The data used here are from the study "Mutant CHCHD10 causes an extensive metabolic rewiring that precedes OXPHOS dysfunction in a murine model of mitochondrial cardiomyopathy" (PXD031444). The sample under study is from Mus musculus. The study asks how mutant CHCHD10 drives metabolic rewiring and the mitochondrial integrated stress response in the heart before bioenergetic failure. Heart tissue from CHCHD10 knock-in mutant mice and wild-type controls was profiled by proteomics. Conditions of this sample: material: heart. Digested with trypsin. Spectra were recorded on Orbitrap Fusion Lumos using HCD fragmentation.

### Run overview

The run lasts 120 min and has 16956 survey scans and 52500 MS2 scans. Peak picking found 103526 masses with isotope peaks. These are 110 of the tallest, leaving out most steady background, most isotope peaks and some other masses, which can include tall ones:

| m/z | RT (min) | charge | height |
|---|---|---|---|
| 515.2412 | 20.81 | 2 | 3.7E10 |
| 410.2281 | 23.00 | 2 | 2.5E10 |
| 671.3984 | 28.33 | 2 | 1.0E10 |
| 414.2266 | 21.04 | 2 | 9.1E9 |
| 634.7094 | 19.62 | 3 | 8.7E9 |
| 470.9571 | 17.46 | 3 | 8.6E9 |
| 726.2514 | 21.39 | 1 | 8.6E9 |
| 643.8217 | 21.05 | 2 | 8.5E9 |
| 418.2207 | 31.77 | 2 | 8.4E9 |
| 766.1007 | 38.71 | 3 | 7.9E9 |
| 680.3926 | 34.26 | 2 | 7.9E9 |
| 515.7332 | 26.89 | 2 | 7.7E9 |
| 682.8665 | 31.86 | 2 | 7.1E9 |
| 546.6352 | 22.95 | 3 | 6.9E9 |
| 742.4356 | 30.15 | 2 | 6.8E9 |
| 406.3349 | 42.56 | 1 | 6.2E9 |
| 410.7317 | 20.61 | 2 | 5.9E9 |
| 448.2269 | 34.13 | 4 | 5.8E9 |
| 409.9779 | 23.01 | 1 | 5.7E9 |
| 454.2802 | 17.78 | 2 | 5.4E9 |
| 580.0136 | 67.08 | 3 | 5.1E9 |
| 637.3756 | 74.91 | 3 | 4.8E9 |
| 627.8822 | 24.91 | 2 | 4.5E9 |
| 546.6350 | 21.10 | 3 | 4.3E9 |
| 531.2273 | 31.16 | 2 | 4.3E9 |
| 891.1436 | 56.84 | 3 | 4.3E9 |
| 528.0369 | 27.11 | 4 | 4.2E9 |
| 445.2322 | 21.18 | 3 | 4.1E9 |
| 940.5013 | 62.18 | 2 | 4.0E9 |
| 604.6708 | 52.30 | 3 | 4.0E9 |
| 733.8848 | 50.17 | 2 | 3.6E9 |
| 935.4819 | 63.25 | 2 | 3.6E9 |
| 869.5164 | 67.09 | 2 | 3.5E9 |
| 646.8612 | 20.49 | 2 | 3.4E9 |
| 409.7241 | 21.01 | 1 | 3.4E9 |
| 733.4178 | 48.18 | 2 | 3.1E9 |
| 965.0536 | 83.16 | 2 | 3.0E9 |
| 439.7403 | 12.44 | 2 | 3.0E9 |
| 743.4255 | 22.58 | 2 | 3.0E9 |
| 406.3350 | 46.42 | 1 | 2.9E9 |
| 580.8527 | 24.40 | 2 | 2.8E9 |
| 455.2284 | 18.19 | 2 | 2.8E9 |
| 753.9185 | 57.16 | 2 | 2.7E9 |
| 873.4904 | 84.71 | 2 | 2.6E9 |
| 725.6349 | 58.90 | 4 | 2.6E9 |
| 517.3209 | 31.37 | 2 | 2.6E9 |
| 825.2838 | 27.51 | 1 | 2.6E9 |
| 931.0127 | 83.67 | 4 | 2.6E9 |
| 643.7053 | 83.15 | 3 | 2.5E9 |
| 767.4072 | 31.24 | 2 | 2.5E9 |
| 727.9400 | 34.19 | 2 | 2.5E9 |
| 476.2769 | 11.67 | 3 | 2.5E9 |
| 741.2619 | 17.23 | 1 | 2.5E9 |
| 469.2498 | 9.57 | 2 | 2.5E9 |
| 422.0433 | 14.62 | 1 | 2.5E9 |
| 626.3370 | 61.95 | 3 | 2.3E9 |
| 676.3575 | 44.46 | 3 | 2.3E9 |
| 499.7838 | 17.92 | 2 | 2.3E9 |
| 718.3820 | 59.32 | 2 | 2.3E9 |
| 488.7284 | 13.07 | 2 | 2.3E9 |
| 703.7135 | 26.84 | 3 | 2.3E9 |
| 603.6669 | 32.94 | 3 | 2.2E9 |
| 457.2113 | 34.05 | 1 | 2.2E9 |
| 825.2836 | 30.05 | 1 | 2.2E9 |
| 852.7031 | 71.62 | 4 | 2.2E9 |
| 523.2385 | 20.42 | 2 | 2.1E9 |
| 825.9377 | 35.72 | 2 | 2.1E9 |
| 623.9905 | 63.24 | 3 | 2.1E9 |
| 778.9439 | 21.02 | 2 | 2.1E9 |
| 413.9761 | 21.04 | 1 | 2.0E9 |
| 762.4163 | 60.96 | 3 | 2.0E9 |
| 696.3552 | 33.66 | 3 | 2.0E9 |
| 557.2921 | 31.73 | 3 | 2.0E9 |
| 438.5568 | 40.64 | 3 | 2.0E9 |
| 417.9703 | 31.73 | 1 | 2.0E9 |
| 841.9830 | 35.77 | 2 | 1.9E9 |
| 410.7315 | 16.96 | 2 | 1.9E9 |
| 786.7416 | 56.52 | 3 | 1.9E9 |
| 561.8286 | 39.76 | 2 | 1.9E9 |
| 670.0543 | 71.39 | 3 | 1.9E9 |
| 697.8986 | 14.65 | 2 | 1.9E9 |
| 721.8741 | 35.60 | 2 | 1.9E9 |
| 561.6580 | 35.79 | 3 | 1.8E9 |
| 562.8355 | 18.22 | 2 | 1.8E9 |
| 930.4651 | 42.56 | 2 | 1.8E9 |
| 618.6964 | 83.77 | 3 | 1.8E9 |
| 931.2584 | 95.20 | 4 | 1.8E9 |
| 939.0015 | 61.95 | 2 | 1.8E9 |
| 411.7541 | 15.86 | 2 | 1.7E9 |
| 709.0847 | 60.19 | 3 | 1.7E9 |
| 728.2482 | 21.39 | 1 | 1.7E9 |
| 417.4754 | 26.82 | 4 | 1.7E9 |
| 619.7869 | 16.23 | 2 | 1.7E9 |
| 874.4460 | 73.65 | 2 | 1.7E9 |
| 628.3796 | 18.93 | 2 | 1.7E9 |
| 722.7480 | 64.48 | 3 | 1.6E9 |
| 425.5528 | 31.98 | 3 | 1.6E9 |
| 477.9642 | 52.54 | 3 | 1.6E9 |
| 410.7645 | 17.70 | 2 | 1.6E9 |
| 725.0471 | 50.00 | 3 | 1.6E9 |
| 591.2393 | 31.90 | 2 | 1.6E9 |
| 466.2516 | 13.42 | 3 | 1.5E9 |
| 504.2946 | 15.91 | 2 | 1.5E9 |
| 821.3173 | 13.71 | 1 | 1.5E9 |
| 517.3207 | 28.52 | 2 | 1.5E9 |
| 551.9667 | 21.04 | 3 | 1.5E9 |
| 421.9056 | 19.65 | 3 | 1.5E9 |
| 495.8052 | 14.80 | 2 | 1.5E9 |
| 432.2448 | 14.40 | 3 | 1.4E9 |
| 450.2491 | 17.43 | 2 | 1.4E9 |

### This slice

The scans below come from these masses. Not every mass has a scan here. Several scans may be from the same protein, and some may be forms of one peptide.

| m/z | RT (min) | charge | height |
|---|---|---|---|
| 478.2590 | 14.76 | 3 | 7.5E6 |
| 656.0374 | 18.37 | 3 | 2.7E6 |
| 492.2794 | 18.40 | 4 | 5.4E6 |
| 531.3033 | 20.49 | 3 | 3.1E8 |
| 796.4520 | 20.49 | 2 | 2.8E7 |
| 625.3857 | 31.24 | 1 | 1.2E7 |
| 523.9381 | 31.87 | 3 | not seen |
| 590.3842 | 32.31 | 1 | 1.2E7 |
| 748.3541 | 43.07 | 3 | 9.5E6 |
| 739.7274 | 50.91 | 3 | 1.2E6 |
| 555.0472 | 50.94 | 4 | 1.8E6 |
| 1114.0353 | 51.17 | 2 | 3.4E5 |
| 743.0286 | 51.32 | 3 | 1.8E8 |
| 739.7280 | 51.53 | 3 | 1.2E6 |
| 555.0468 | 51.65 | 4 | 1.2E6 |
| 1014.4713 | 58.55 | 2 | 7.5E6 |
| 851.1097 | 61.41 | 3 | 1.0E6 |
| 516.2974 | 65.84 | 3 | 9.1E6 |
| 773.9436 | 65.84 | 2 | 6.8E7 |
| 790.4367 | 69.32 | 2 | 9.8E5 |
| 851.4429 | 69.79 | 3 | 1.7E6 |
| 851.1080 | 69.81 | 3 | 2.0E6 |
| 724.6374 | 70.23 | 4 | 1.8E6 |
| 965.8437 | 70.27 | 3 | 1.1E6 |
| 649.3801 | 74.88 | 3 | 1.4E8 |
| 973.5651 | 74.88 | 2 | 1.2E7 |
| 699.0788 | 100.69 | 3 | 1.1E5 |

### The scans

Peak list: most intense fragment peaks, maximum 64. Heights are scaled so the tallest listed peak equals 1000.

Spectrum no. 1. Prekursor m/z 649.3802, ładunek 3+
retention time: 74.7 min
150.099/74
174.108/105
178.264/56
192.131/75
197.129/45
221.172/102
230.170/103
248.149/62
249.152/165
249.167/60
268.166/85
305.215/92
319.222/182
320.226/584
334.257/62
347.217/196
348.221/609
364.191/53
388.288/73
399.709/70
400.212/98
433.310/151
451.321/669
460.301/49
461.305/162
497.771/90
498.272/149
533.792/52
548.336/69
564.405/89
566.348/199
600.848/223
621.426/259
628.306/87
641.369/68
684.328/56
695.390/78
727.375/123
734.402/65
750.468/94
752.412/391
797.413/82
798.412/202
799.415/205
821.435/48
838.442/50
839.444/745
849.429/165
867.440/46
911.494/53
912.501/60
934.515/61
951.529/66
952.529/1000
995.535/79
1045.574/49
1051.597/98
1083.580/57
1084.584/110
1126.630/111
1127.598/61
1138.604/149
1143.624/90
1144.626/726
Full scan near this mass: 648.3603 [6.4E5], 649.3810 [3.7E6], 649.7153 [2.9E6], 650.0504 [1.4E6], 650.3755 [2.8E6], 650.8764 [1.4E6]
Best candidate: REVENVAITALEGLK[+304.2071] (confident, 99%)
Ion assignments: whole tag at 305.215, b6++ at 364.191, b7++ at 399.709, y1-H2O at 433.310, y1 at 451.321, b9-H2O++ at 497.771, y2 at 564.405, y8-NH3++ at 566.348, y3 at 621.426, b5 at 628.306, b6 at 727.375, y4 at 750.468, b7 at 798.412, b7 isotope at 799.415, b8 at 911.494, b8 isotope at 912.501, b10 at 1083.580

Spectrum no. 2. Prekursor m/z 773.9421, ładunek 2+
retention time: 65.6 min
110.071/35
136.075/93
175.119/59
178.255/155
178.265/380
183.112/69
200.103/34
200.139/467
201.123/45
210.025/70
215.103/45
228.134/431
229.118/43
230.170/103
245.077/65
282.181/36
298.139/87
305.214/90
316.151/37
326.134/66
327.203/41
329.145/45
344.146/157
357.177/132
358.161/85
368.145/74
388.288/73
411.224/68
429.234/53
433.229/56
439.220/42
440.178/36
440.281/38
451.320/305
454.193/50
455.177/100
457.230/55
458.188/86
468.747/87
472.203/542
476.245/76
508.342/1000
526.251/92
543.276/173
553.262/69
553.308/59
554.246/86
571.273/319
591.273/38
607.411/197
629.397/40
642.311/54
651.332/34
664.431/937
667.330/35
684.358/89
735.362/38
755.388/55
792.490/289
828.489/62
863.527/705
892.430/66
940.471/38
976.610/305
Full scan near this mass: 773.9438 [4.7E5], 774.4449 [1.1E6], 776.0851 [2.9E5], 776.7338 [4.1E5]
Best candidate: [+42.0106]-AGTQQRAQGRK[+304.2071] (probable, 95%)
Ion assignments: y1 at 451.320, y2 at 607.411, y3 at 664.431, b7 at 755.388, y4 at 792.490, y5 at 863.527, b9 at 940.471

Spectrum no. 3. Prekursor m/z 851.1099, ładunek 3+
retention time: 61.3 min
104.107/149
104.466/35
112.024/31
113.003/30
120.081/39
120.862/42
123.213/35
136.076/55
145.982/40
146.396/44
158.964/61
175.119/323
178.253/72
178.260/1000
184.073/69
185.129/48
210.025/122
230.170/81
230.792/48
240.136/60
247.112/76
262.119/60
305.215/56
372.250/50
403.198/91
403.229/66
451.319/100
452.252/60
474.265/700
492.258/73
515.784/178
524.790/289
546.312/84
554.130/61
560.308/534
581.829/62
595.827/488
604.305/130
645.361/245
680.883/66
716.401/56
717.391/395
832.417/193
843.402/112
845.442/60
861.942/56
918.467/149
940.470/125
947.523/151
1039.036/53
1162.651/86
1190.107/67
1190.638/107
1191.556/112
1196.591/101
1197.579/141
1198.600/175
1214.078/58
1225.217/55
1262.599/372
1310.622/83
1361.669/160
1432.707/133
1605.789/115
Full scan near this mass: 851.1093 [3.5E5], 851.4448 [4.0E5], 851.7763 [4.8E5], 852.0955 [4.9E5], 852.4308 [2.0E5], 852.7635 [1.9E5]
Best candidate: [+304.2071]-RGTGGVDTAAVAD[-18.0106]VYDISNIDR (probable, 85%)
Ion assignments: imm(Y) at 136.076, y1 at 175.119, whole tag at 305.215, y3 at 403.229, b7++ at 474.265, b8-H2O++ at 515.784, b8++ at 524.790, b9++ at 560.308, b10++ at 595.827, y5 at 604.305, b11++ at 645.361, b12++ at 680.883, b5-NH3 at 716.401, y6 at 717.391, y7 at 832.417, b7 at 947.523, a10 at 1162.651, b10 at 1190.638, y10 at 1191.556, y11 at 1262.599, y12 at 1361.669, y13 at 1432.707

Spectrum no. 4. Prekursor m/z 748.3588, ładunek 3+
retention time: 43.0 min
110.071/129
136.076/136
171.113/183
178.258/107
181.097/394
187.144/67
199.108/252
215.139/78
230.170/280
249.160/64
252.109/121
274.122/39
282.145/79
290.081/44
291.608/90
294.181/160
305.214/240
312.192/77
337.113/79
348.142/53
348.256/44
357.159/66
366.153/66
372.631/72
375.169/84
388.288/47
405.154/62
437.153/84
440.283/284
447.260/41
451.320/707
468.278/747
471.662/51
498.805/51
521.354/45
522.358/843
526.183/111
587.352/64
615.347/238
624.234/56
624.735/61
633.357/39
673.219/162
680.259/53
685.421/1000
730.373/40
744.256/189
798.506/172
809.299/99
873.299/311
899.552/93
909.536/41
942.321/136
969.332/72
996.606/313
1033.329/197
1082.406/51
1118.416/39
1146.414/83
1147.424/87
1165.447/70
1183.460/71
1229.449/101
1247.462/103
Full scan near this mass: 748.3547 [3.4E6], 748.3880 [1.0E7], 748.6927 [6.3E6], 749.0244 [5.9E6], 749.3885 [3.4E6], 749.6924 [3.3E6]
Best candidate: HNNC[+57.0215]M[+15.9949]AEC[+57.0215]LTPTIYAK[+304.2071] (confident, 99%)
Ion assignments: imm(H) at 110.071, imm(Y) at 136.076, internal-TP-CO at 171.113, internal-TP-H2O at 181.097, internal-LT-CO at 187.144, internal-TP at 199.108, internal-LT at 215.139, b2 at 252.109, internal-C[+57.0215]L at 274.122, internal-EC[+57.0215] at 290.081, internal-LTP-H2O at 294.181, whole tag at 305.214, internal-LTP at 312.192, b5++ at 337.113, b3-H2O at 348.142, internal-C[+57.0215]LT-H2O at 357.159, b3 at 366.153, b6++ at 372.631, internal-C[+57.0215]LT at 375.169, b7++ at 437.153, y1 at 451.320, y6++ at 498.805, y2 at 522.358, b4 at 526.183, b10++ at 624.234, b10++ isotope at 624.735, b5 at 673.219, b6-CH4SO at 680.259, y3 at 685.421, b6 at 744.256, y4 at 798.506, b7-CH4SO at 809.299, b7 at 873.299, y5 at 899.552, b8-CH4SO at 969.332, y6 at 996.606, b8 at 1033.329, a9 at 1118.416, b9 at 1146.414, b9 isotope at 1147.424, b10-CH4SO at 1183.460, b10-H2O at 1229.449, b10 at 1247.462

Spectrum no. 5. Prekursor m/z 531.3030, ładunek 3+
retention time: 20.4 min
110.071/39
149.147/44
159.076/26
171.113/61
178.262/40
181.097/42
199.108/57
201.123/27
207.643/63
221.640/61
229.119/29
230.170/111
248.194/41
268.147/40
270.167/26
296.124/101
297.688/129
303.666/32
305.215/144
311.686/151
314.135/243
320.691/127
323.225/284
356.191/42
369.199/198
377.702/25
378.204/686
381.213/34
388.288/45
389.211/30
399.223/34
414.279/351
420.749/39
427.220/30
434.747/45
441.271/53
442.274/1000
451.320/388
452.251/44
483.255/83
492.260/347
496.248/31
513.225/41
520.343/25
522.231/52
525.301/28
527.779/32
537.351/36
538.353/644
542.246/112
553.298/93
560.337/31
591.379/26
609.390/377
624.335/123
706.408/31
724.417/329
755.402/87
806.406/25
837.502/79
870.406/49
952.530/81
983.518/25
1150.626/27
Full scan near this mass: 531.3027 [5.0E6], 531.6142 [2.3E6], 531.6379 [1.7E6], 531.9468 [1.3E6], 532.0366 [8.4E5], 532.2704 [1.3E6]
Best candidate: [+304.2071]-HPTDLDASK[+304.2071] (confident, 99%)
Ion assignments: imm(H) at 110.071, internal-AS at 159.076, internal-PT-CO at 171.113, internal-PT-H2O at 181.097, internal-PT at 199.108, internal-DL-CO at 201.123, b1++ at 221.640, internal-DL at 229.119, b2++ at 270.167, internal-PTD-H2O at 296.124, whole tag at 305.215, b3-H2O++ at 311.686, internal-PTD at 314.135, b3++ at 320.691, b4-H2O++ at 369.199, b4++ at 378.204, a1 at 414.279, internal-PTDL at 427.220, b5++ at 434.747, b1 at 442.274, y1 at 451.320, b6-H2O++ at 483.255, b6++ at 492.260, y2-H2O at 520.343, p-H2O+++ at 525.301, b7++ at 527.779, y2 at 538.353, internal-PTDLD at 542.246, y3-H2O at 591.379, y3 at 609.390, y4-H2O at 706.408, y4 at 724.417, b4 at 755.402, y5 at 837.502, y6 at 952.530, b6 at 983.518, y8 at 1150.626

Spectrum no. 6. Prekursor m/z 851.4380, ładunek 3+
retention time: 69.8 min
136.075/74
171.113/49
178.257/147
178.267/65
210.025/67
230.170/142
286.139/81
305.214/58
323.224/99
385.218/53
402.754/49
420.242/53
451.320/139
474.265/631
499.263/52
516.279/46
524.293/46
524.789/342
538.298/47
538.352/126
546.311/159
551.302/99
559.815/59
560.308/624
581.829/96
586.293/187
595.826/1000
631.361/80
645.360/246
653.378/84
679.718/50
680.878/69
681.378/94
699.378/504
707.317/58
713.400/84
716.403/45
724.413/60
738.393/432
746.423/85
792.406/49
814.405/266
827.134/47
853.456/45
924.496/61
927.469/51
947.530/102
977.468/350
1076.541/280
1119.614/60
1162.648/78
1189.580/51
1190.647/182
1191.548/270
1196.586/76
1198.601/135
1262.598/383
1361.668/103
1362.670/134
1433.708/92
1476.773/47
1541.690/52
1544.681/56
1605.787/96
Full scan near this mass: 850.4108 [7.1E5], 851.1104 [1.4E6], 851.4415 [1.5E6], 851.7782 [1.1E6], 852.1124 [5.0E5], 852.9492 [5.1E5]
Best candidate: [+304.2071]-RGTGGVDTAAVADVYDISN[-17.0265]IDR (unlikely, 30%)
Ion assignments: imm(Y) at 136.075, internal-AV at 171.113, internal-VAD at 286.139, whole tag at 305.214, y3-H2O at 385.218, b7++ at 474.265, b8-NH3++ at 516.279, b8++ at 524.789, b9-H2O++ at 551.302, b9++ at 560.308, b10++ at 595.826, b11++ at 645.360, b12++ at 680.878, b12++ isotope at 681.378, b5-NH3 at 716.403, b13++ at 738.393, b7 at 947.530, b9 at 1119.614, a10 at 1162.648, b10 at 1190.647, y15 at 1605.787

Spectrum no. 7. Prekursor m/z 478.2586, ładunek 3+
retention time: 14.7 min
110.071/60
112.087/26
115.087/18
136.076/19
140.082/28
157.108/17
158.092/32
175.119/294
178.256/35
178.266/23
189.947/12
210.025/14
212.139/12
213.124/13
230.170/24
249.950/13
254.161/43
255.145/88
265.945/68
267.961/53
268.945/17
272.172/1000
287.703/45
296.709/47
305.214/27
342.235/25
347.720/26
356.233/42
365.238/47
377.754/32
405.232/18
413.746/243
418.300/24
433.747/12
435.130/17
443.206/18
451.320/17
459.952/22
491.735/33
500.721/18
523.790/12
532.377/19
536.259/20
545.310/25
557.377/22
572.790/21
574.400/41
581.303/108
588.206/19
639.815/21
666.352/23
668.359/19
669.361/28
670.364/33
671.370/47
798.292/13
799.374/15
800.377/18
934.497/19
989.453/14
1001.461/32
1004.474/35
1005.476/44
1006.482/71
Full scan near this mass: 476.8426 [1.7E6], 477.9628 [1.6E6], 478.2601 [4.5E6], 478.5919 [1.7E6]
Best candidate: [+304.2071]-LRHN[+0.9840]GYDPR (confident, 98%)
Ion assignments: imm(H) at 110.071, imm(R-NH3) at 112.087, imm(Y) at 136.076, y1-H2O at 157.108, y1-NH3 at 158.092, y1 at 175.119, y2-H2O at 254.161, y2-NH3 at 255.145, y2 at 272.172, b2++ at 287.703, whole tag at 305.214, b3-NH3++ at 347.720, b3++ at 356.233, b4-NH3++ at 405.232, b4++ at 413.746, b1 at 418.300, b5-NH3++ at 433.747, b6++ at 523.790, b2-NH3 at 557.377, b7-NH3++ at 572.790, b2 at 574.400, b7++ at 581.303

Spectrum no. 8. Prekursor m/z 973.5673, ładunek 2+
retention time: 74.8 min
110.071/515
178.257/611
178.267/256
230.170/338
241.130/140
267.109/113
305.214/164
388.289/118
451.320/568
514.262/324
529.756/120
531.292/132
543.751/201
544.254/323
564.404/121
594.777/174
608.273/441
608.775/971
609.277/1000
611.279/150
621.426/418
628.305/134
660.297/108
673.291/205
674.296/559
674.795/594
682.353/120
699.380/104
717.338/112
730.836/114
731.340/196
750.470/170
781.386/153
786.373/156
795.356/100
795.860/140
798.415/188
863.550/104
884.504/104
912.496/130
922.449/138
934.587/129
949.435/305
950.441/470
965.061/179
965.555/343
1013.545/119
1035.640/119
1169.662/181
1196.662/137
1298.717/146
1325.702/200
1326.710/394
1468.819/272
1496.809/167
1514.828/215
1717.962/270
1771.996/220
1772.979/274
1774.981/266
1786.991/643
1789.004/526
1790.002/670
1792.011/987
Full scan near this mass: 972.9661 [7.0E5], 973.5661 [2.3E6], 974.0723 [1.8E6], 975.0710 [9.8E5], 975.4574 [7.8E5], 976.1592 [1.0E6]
The same neutral mass as scan 1, at another charge and at about the same time. Shared peaks include scan 1's b5, b7, y1, y2, y3 and y4.
Best candidate: REVENVAITALEGLK[+304.2071] (confident, 99%)
Ion assignments: whole tag at 305.214, y1 at 451.320, b4 at 514.262, y2 at 564.404, b5-NH3 at 611.279, y3 at 621.426, b5 at 628.305, y4 at 750.470, b7-NH3 at 781.386, b7 at 798.415, y5 at 863.550, y6 at 934.587, p-NH3++ at 965.061, p-NH3++ isotope at 965.555, y7 at 1035.640, b11 at 1196.662, b12 at 1325.702, y14-H2O at 1771.996, y14-NH3 at 1772.979, y14 at 1790.002

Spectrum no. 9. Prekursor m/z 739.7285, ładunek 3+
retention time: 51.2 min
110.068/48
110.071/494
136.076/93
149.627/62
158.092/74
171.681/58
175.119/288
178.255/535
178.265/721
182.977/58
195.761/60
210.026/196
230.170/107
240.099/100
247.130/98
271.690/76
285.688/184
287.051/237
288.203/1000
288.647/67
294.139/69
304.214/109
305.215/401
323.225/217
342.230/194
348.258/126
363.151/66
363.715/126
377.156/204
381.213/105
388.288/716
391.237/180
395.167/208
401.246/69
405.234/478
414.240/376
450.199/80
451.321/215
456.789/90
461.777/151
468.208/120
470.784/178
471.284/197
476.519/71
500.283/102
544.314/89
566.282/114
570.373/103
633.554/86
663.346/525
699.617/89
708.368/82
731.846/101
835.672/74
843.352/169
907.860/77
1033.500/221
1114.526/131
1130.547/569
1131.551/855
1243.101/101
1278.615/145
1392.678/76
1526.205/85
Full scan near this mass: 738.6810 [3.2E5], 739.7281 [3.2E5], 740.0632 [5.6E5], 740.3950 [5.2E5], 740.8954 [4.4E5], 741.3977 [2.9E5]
Best candidate: EQHK[+304.2071]LFPPSADYPDLR (confident, 99%)
Ion assignments: imm(H) at 110.071, imm(Y) at 136.076, y1-NH3 at 158.092, y1 at 175.119, b2-H2O at 240.099, y2 at 288.203, whole tag at 305.215, b3-H2O at 377.156, b3 at 395.167, b4-H2O++ at 405.234, b4++ at 414.240, b5-H2O++ at 461.777, internal-PPSAD at 468.208, b5++ at 470.784, b5++ isotope at 471.284, y4 at 500.283, b6++ at 544.314, y5 at 663.346, y9 at 1033.500, y10 at 1130.547

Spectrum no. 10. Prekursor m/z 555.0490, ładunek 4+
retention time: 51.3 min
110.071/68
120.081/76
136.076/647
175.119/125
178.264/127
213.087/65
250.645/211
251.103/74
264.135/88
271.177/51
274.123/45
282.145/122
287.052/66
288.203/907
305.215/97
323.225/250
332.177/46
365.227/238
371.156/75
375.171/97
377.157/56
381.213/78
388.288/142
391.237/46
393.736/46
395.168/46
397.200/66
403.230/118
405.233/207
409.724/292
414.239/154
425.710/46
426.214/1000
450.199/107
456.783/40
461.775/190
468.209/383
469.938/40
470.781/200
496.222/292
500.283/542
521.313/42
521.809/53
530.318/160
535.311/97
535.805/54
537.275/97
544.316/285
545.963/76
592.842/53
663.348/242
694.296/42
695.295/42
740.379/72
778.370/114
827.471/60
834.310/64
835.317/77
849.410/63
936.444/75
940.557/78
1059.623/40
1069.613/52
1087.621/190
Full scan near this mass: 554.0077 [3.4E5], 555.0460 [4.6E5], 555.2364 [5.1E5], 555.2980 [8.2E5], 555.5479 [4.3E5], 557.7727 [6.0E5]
Same neutral mass as scan 9, in a different charge state and at about the same time. The peaks in common include scan 9's b3, b4++, b5++, b6++, y1, y2, y4 and y5.
Best candidate: EQHK[+304.2071]LFPPSADYPDLR (confident, 99%)
Ion assignments: imm(H) at 110.071, imm(F) at 120.081, imm(Y) at 136.076, y1 at 175.119, internal-PD at 213.087, y4++ at 250.645, internal-PPS-H2O at 264.135, y2-NH3 at 271.177, internal-PPS at 282.145, y2 at 288.203, whole tag at 305.215, y5++ at 332.177, internal-PSAD at 371.156, b3-H2O at 377.157, b3 at 395.168, y3 at 403.230, b4-H2O++ at 405.233, b4++ at 414.239, b5-H2O++ at 461.775, internal-PPSAD at 468.209, b5++ at 470.781, y4 at 500.283, b6-H2O++ at 535.311, b6-NH3++ at 535.805, b6++ at 544.316, b7++ at 592.842, y5 at 663.348, y6 at 778.370, b4 at 827.471, y7 at 849.410, y8 at 936.444, b5 at 940.557, a6 at 1059.623, b6-H2O at 1069.613, b6 at 1087.621

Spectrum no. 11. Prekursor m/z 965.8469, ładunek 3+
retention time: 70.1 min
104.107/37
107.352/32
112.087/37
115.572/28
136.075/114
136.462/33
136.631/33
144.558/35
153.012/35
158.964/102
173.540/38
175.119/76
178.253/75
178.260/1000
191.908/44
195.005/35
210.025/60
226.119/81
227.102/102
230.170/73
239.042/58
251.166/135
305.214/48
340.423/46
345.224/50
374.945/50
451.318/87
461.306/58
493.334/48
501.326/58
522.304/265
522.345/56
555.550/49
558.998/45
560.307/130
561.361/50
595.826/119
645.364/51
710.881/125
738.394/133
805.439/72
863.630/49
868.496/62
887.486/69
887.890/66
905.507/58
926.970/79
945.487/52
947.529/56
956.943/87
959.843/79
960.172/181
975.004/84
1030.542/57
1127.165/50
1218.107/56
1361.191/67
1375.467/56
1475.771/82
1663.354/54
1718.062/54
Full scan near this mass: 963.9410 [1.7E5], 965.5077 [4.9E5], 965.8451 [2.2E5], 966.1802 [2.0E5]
Relative to scan 3, the neutral mass is about 344.21 Da heavier. Shared peaks include scan 3's b7, b9++, b10++, b11++ and y1.
Best candidate: [+304.2071]-RGTGGVDTAAVADVYDISNIDRIGR (probable, 90%)
Ion assignments: imm(R-NH3) at 112.087, imm(Y) at 136.075, y1 at 175.119, y4++ at 251.166, whole tag at 305.214, y3 at 345.224, y4 at 501.326, y9++ at 522.304, b9++ at 560.307, b10++ at 595.826, b11++ at 645.364, y12++ at 710.881, b13++ at 738.394, b16++ at 926.970, b7 at 947.529, p-H2O+++ at 959.843, p-NH3+++ at 960.172, y18++ at 975.004, y24++ at 1218.107, b24++ at 1361.191, b13 at 1475.771

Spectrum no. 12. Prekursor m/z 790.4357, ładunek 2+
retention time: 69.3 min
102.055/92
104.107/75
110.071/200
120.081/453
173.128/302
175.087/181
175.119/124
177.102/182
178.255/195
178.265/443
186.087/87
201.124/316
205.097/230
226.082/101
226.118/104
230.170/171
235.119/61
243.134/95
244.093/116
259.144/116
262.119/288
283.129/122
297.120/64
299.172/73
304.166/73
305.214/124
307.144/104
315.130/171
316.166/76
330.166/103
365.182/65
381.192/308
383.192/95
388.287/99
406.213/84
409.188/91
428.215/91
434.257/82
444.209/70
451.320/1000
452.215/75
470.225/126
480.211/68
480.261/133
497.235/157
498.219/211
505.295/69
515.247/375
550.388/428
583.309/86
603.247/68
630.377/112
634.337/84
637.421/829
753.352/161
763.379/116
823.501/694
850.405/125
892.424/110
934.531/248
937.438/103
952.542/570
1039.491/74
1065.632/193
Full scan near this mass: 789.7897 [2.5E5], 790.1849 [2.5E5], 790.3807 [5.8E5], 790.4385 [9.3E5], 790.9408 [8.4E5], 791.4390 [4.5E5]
Best candidate: SLENAIEWSVK[+304.2071] (confident, 99%)
Ion assignments: imm(E) at 102.055, a2 at 173.128, internal-NA at 186.087, b2 at 201.124, internal-EN-H2O at 226.082, internal-LE at 243.134, internal-EN at 244.093, internal-ENA-H2O at 297.120, internal-NAI at 299.172, whole tag at 305.214, internal-ENA at 315.130, b3 at 330.166, internal-LENA at 428.215, b4 at 444.209, y1 at 451.320, b5-H2O at 497.235, b5-NH3 at 498.219, b5 at 515.247, y2 at 550.388, y3 at 637.421, y4 at 823.501, y5-H2O at 934.531, y5 at 952.542, y6 at 1065.632

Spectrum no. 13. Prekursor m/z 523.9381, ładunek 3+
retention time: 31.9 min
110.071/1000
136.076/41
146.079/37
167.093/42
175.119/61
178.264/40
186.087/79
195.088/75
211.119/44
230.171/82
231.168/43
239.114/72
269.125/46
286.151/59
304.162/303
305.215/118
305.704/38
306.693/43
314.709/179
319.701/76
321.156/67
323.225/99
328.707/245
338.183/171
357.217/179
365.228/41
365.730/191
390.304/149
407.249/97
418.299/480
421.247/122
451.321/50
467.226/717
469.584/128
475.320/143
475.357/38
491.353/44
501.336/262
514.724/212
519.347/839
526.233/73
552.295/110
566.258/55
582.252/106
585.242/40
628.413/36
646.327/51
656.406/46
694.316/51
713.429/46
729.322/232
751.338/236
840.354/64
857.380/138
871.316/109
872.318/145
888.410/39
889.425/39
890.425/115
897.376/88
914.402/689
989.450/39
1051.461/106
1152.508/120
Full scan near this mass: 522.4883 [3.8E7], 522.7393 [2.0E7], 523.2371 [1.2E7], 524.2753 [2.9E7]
Best candidate: [+304.2071]-ITHGQFDERY (confident, 99%)
Ion assignments: imm(H) at 110.071, imm(Y) at 136.076, internal-HG-CO at 167.093, internal-GQ at 186.087, internal-HG at 195.088, internal-TH-CO at 211.119, internal-TH at 239.114, internal-ER at 286.151, whole tag at 305.215, b3-H2O++ at 319.701, y2-NH3 at 321.156, b3++ at 328.707, y2 at 338.183, b4++ at 357.217, a1 at 390.304, b1 at 418.299, b5++ at 421.247, y3 at 467.226, a2 at 491.353, b2-H2O at 501.336, b2 at 519.347, y8++ at 526.233, b7++ at 552.295, y4 at 582.252, a3 at 628.413, b3 at 656.406, b4 at 713.429, y5 at 729.322, y6-NH3 at 840.354, y6 at 857.380, y7-NH3 at 897.376, y7 at 914.402, y8 at 1051.461, y9 at 1152.508

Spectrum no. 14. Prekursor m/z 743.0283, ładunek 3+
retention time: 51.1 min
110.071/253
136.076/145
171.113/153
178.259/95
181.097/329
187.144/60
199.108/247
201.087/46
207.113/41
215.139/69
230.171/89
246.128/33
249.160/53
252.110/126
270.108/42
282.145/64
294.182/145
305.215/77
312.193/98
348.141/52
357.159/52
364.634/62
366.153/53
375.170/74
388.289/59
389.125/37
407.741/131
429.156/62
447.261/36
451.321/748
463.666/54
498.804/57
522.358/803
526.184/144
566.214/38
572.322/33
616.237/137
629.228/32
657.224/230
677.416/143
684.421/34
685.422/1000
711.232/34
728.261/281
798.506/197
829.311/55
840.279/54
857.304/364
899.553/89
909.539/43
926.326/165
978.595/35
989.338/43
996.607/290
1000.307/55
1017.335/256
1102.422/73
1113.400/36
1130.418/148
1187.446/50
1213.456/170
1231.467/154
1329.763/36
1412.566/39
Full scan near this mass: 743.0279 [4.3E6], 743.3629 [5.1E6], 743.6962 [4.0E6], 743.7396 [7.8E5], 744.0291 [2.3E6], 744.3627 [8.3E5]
Compared with scan 4, this peptide measures about 15.99 Da lighter. Shared peaks include scan 4's b4, y1, y2, y3, y4, y5, y6 and y6++. Shifted by that mass, divided by the ion's charge: scan 4's b5 to 657.224, b6 to 728.261, b6++ to 364.634, b7 to 857.304, b7++ to 429.156.
Best candidate: HNNC[+57.0215]MAEC[+57.0215]LTPTIYAK[+304.2071] (confident, 99%)
Ion assignments: imm(H) at 110.071, imm(Y) at 136.076, internal-TP-CO at 171.113, internal-TP-H2O at 181.097, internal-LT-CO at 187.144, internal-TP at 199.108, internal-AE at 201.087, internal-LT at 215.139, b2 at 252.110, internal-LTP-H2O at 294.182, whole tag at 305.215, internal-LTP at 312.193, b3-H2O at 348.141, internal-C[+57.0215]LT-H2O at 357.159, b6++ at 364.634, b3 at 366.153, internal-C[+57.0215]LT at 375.170, internal-NNC[+57.0215] at 389.125, b7++ at 429.156, y1 at 451.321, y6++ at 498.804, y2 at 522.358, b4 at 526.184, b10++ at 616.237, a5 at 629.228, b5 at 657.224, y3 at 685.422, b6-NH3 at 711.232, b6 at 728.261, y4 at 798.506, a7 at 829.311, b7-NH3 at 840.279, b7 at 857.304, y5 at 899.553, y6-H2O at 978.595, a8 at 989.338, y6 at 996.607, b8-NH3 at 1000.307, b8 at 1017.335, a9 at 1102.422, b9-NH3 at 1113.400, b9 at 1130.418, b10-H2O at 1213.456, b10 at 1231.467

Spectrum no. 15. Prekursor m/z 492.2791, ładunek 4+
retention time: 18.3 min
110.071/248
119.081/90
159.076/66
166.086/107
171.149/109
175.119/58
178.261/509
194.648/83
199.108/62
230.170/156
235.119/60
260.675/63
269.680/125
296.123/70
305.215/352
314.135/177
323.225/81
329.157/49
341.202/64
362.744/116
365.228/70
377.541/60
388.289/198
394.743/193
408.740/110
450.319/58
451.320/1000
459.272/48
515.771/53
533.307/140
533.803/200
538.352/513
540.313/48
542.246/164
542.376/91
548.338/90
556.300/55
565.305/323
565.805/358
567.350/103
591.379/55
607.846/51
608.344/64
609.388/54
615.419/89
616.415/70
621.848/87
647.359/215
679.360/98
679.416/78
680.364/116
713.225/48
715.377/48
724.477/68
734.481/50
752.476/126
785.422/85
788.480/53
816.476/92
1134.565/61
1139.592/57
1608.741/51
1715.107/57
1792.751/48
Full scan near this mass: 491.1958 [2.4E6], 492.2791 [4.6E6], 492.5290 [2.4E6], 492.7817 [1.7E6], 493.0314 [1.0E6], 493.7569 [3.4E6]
Against scan 5, this peptide measures about 374.20 Da heavier. Recurring here: that scan's y1, y2 and y3. Moved by the same mass, divided by the ion's charge: scan 5's b1 to 816.476 (b4 here), b1++ to 408.740 (b4++ here), b4++ to 565.305 (b7++ here), b5++ to 621.848 (b8++ here), b6++ to 679.360 (b9++ here).
Best candidate: VM[+15.9949]K[+304.2071]HPTDLDASK[+304.2071] (confident, 98%)
Ion assignments: imm(H) at 110.071, y2-H2O++ at 260.675, y2++ at 269.680, internal-PTD-H2O at 296.123, whole tag at 305.215, internal-PTD at 314.135, b4++ at 408.740, y1 at 451.320, y2 at 538.352, internal-PTDLD at 542.246, b7-H2O++ at 556.300, b7++ at 565.305, b7++ isotope at 565.805, y3-H2O at 591.379, y3 at 609.388, b3-CH4SO at 615.419, b8++ at 621.848, b9++ at 679.360, b3 at 679.416, b4-CH4SO at 752.476, a4 at 788.480, b4 at 816.476

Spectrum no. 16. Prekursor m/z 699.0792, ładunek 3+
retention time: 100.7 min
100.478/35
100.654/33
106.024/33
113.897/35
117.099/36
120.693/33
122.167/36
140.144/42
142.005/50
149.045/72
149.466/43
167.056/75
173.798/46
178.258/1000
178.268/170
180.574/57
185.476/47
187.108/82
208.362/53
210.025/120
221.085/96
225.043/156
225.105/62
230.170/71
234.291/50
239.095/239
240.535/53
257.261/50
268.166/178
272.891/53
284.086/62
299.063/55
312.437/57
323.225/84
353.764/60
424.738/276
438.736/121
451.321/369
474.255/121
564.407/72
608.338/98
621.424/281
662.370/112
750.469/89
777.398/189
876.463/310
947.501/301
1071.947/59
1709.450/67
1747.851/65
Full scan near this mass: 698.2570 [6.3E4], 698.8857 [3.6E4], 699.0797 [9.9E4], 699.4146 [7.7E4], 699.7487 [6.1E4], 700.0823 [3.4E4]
Compared with scan 8, this peptide measures about 149.10 Da heavier. Recurring here: that scan's y1, y2, y3 and y4. Shifted by that mass: that scan's b5 to 777.398 (b4 here), b7 to 947.501 (b6 here).
Best candidate: [+304.2071]-EVEN[+0.9840]VAITALEGLK[+304.2071] (confident, 99%)
Ion assignments: y1 at 451.321, y2 at 564.407, y3 at 621.424, b3 at 662.370, y4 at 750.469, b4 at 777.398, b5 at 876.463, b6 at 947.501

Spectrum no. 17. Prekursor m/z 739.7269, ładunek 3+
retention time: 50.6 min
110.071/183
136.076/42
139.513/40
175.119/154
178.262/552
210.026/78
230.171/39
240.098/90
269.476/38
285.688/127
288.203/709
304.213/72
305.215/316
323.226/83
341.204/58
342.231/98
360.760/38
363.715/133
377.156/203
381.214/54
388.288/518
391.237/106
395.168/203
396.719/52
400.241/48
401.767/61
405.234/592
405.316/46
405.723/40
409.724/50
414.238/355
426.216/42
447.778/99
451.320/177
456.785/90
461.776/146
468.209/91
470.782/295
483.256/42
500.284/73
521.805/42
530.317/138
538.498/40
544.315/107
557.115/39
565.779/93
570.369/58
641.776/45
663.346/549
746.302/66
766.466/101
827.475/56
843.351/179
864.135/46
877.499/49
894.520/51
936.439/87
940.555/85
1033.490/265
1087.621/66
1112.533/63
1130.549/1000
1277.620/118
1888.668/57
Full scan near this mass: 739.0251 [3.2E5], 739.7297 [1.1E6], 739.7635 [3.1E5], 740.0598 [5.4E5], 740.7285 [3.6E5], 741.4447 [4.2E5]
The same precursor as scan 9. The peaks in common include scan 9's b5++, b6++, y1, y2, y4, y5, y9 and y10.
Best candidate: EQHK[+304.2071]LFPPSADYPDLR (confident, 99%)
Ion assignments: imm(H) at 110.071, imm(Y) at 136.076, y1 at 175.119, b2-H2O at 240.098, y2 at 288.203, whole tag at 305.215, b3-H2O at 377.156, b3 at 395.168, b4-H2O++ at 405.234, b4-NH3++ at 405.723, b4++ at 414.238, b5-H2O++ at 461.776, internal-PPSAD at 468.209, b5++ at 470.782, y4-NH3 at 483.256, y4 at 500.284, b6++ at 544.315, y10++ at 565.779, internal-HK[+304.2071] at 570.369, y5 at 663.346, b4 at 827.475, y8 at 936.439, b5 at 940.555, y9 at 1033.490, b6 at 1087.621, y10-H2O at 1112.533, y10 at 1130.549, y11 at 1277.620

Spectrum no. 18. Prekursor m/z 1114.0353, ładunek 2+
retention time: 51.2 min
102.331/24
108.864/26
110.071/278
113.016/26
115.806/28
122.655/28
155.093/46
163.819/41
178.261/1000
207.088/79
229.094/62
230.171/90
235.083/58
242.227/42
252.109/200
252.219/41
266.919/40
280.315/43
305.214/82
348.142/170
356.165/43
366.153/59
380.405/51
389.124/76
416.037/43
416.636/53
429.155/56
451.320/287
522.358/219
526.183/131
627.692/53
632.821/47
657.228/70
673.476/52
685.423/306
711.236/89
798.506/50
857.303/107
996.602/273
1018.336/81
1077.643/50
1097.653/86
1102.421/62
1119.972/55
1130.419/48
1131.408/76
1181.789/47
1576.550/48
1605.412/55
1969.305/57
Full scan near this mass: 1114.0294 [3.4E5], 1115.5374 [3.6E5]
The same neutral mass as scan 14, in a different charge state and at about the same time. Shared peaks include scan 14's b5, b7, b9, y1, y2, y3, y4 and y6.
Best candidate: HNNC[+57.0215]MAEC[+57.0215]LTPTIYAK[+304.2071] (confident, 99%)
Ion assignments: imm(H) at 110.071, internal-NN at 229.094, b2-NH3 at 235.083, b2 at 252.109, whole tag at 305.214, b3-H2O at 348.142, b3 at 366.153, internal-NNC[+57.0215] at 389.124, y1 at 451.320, y2 at 522.358, b4 at 526.183, b5 at 657.228, y3 at 685.423, b6-NH3 at 711.236, y4 at 798.506, b7 at 857.303, y6 at 996.602, y7 at 1097.653, a9 at 1102.421, b9 at 1130.419

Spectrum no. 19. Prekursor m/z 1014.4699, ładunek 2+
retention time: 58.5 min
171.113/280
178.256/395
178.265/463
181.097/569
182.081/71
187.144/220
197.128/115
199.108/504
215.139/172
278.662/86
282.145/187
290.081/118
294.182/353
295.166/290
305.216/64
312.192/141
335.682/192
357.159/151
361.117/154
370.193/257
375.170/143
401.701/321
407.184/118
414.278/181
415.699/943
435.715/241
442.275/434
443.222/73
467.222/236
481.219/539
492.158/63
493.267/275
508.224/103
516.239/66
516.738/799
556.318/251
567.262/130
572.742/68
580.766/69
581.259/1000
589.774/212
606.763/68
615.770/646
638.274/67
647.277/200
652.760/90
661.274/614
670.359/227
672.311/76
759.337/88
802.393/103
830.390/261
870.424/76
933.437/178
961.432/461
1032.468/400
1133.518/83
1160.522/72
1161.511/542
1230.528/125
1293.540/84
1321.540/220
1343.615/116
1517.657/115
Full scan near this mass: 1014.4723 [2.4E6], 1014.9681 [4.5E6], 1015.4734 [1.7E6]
Best candidate: [+304.2071]-HNNC[+57.0215]MAEC[+57.0215]LTPTIY (confident, 99%)
Ion assignments: y1 at 182.081, internal-LTP-H2O at 294.182, y2 at 295.166, whole tag at 305.216, internal-LTP at 312.192, internal-C[+57.0215]LT-H2O at 357.159, internal-AEC[+57.0215] at 361.117, internal-C[+57.0215]LT at 375.170, a1 at 414.278, b1 at 442.275, internal-C[+57.0215]MAE at 492.158, y4 at 493.267, b2 at 556.318, b7-NH3++ at 572.742, b7++ at 581.259, b8-NH3++ at 652.760, b8++ at 661.274, b3 at 670.359, b10-H2O++ at 759.337, a4 at 802.393, b4 at 830.390, a5 at 933.437, b5 at 961.432, b6 at 1032.468, a7 at 1133.518, b7 at 1161.511, a8 at 1293.540, b8 at 1321.540, b10-H2O at 1517.657

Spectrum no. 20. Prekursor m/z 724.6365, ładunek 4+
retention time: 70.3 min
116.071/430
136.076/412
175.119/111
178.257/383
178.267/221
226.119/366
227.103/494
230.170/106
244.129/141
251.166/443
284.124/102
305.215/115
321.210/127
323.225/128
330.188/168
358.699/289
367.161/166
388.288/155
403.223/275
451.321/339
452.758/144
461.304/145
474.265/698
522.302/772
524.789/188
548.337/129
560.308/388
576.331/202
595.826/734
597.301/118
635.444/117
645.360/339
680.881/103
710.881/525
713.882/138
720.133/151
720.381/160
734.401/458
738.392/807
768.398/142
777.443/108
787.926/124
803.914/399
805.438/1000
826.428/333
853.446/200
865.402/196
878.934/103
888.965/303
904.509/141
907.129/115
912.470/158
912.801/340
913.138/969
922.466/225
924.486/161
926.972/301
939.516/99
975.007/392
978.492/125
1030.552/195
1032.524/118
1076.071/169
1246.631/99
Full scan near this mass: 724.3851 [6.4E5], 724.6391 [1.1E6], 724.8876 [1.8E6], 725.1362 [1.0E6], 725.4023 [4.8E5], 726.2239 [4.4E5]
Same neutral mass as scan 11, at another charge and at about the same time. The peaks in common include scan 11's b11++, b13++, b16++, y1, y4++, y9++, y12++ and y18++.
Best candidate: [+304.2071]-RGTGGVDTAAVADVYDISNIDRIGR (confident, 99%)
Ion assignments: imm(Y) at 136.076, y1 at 175.119, internal-TAA-H2O at 226.119, internal-TAA at 244.129, y4++ at 251.166, whole tag at 305.215, b7++ at 474.265, y9++ at 522.302, b8++ at 524.789, b9++ at 560.308, b10++ at 595.826, b11++ at 645.360, b12++ at 680.881, y12++ at 710.881, p-H2O++++ at 720.133, p-NH3++++ at 720.381, b13++ at 738.392, y13++ at 768.398, b14++ at 787.926, y14++ at 803.914, y15++ at 853.446, y16++ at 888.965, y17++ at 924.486, b16++ at 926.972, y18++ at 975.007, b8-H2O at 1030.552, y19++ at 1032.524

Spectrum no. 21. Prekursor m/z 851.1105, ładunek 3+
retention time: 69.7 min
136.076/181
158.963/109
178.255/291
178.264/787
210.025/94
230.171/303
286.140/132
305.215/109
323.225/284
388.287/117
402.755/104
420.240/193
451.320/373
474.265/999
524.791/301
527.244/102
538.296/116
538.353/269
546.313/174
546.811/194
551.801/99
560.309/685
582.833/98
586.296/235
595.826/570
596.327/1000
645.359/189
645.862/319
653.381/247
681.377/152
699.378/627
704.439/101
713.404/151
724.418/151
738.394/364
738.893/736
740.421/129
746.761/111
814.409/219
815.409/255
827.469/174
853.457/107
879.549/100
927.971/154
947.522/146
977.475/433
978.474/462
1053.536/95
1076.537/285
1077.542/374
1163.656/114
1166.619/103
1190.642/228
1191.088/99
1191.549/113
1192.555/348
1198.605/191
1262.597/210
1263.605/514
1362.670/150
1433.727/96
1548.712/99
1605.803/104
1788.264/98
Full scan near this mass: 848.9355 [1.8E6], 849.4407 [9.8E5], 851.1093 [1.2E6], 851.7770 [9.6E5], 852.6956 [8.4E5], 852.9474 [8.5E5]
The same precursor as scan 3, but 8 min later. A modification may sit on another residue here, which would move the fragments between the two sites. Recurring here: that scan's b7++, b8++, b9++, b10, b10++, b11++, y10 and y11.
Best candidate: [+304.2071]-RGTGGVDTAAVADVYDISNID[-18.0106]R (possible, 60%); [+304.2071]-RGTGGVDTAAVADVYDIS[-18.0106]NIDR (unlikely, 30%)
The peaks do not settle the modification site.
Ion assignments (first sequence): imm(Y) at 136.076, internal-VAD at 286.140, whole tag at 305.215, b7++ at 474.265, b8++ at 524.791, b9-NH3++ at 551.801, b9++ at 560.309, y5 at 586.296, b10++ at 595.826, b11++ at 645.359, y6-H2O at 681.377, y6 at 699.378, b13++ at 738.394, y7 at 814.409, b7 at 947.522, y8 at 977.475, y8 isotope at 978.474, y9 at 1076.537, y9 isotope at 1077.542, b10 at 1190.642, y10 at 1191.549, y11 at 1262.597

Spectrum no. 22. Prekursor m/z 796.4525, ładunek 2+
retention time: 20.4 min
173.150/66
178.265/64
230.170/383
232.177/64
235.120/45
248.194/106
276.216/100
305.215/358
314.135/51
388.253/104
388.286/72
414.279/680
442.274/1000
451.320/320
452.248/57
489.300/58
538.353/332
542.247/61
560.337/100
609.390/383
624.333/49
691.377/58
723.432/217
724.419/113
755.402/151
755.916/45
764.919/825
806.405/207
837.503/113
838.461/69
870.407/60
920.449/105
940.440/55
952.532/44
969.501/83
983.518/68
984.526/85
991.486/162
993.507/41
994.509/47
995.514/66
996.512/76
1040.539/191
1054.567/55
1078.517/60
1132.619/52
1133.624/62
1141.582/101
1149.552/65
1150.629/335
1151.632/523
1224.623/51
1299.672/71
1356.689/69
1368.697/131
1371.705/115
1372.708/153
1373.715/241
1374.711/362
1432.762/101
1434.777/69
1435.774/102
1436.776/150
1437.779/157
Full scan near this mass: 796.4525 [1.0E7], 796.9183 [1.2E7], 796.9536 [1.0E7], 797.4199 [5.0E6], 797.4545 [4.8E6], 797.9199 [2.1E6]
Same neutral mass as scan 5, at another charge and at about the same time. The peaks in common include that scan's b6, y1, y2, y3, y4, y5, y6 and y8.
Best candidate: [+304.2071]-HPTDLDASK[+304.2071] (confident, 99%)
Ion assignments: whole tag at 305.215, internal-PTD at 314.135, a1 at 414.279, b1 at 442.274, y1 at 451.320, y2 at 538.353, internal-PTDLD at 542.247, y3 at 609.390, y4 at 724.419, b4 at 755.402, y5 at 837.503, y6 at 952.532, b6 at 983.518, y8-H2O at 1132.619, y8-H2O isotope at 1133.624, b8 at 1141.582, y8 at 1150.629
Likely co-fragmented peptide: [+304.2071]-M[+15.9949]TAMDNASK[+304.2071], charge 2, m/z 796.92; its peaks: b3 at 624.333, y4 at 723.432, y5 at 838.461, b5 at 870.407, y6 at 969.501, y7 at 1040.539

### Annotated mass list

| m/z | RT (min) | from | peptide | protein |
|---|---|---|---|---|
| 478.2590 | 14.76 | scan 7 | [+304.2071]-LRHN[+0.9840]GYDPR | Ckmt2 |
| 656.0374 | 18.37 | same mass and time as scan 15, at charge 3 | VM[+15.9949]K[+304.2071]HPTDLDASK[+304.2071] | Ckmt2 |
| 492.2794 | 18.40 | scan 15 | VM[+15.9949]K[+304.2071]HPTDLDASK[+304.2071] | Ckmt2 |
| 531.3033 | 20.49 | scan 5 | [+304.2071]-HPTDLDASK[+304.2071] | Ckmt2 |
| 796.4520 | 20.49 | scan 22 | [+304.2071]-HPTDLDASK[+304.2071] | Ckmt2 |
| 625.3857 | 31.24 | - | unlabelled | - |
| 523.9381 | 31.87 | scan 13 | [+304.2071]-ITHGQFDERY | Ckmt2 |
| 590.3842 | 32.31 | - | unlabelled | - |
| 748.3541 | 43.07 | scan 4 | HNNC[+57.0215]M[+15.9949]AEC[+57.0215]LTPTIYAK[+304.2071] | Ckmt2 |
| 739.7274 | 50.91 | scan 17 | EQHK[+304.2071]LFPPSADYPDLR | Ckmt2 |
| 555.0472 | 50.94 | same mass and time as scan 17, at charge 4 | EQHK[+304.2071]LFPPSADYPDLR | Ckmt2 |
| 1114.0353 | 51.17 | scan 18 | HNNC[+57.0215]MAEC[+57.0215]LTPTIYAK[+304.2071] | Ckmt2 |
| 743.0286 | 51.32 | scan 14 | HNNC[+57.0215]MAEC[+57.0215]LTPTIYAK[+304.2071] | Ckmt2 |
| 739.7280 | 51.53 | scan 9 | EQHK[+304.2071]LFPPSADYPDLR | Ckmt2 |
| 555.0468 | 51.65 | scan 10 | EQHK[+304.2071]LFPPSADYPDLR | Ckmt2 |
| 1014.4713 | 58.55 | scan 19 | [+304.2071]-HNNC[+57.0215]MAEC[+57.0215]LTPTIY | Ckmt2 |
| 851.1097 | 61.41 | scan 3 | [+304.2071]-RGTGGVDTAAVAD[-18.0106]VYDISNIDR | Ckmt2 |
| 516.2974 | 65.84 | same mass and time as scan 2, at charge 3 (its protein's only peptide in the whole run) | [+42.0106]-AGTQQRAQGRK[+304.2071] | Radil (rests on one peptide) |
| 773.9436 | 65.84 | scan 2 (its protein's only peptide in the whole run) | [+42.0106]-AGTQQRAQGRK[+304.2071] | Radil (rests on one peptide) |
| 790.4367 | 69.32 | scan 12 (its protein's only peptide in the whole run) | SLENAIEWSVK[+304.2071] | Ppme1 (rests on one peptide) |
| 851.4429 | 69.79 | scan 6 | [+304.2071]-RGTGGVDTAAVADVYDISN[-17.0265]IDR (only a guess) | Ckmt2, if the peptide is right |
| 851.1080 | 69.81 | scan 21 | [+304.2071]-RGTGGVDTAAVADVYDISNID[-18.0106]R (site uncertain) | Ckmt2 |
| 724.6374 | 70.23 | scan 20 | [+304.2071]-RGTGGVDTAAVADVYDISNIDRIGR | Ckmt2 |
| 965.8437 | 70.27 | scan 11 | [+304.2071]-RGTGGVDTAAVADVYDISNIDRIGR | Ckmt2 |
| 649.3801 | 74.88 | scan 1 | REVENVAITALEGLK[+304.2071] | Ckmt2 |
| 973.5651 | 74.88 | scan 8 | REVENVAITALEGLK[+304.2071] | Ckmt2 |
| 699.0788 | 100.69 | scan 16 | [+304.2071]-EVEN[+0.9840]VAITALEGLK[+304.2071] | Ckmt2 |

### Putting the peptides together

- Scans 1, 3, 4, 5, 7, 8, 9, 10, 11, 13, 14, 15, 16, 17, 18, 19, 20, 21 and 22: 11 peptides of Creatine kinase S-type, mitochondrial (Ckmt2, Q6P8J7). These scans cover residues 43-58, 60-75, 129-159, 186-200 and 354-378 of its 419 residues. Scan 6 may belong here too.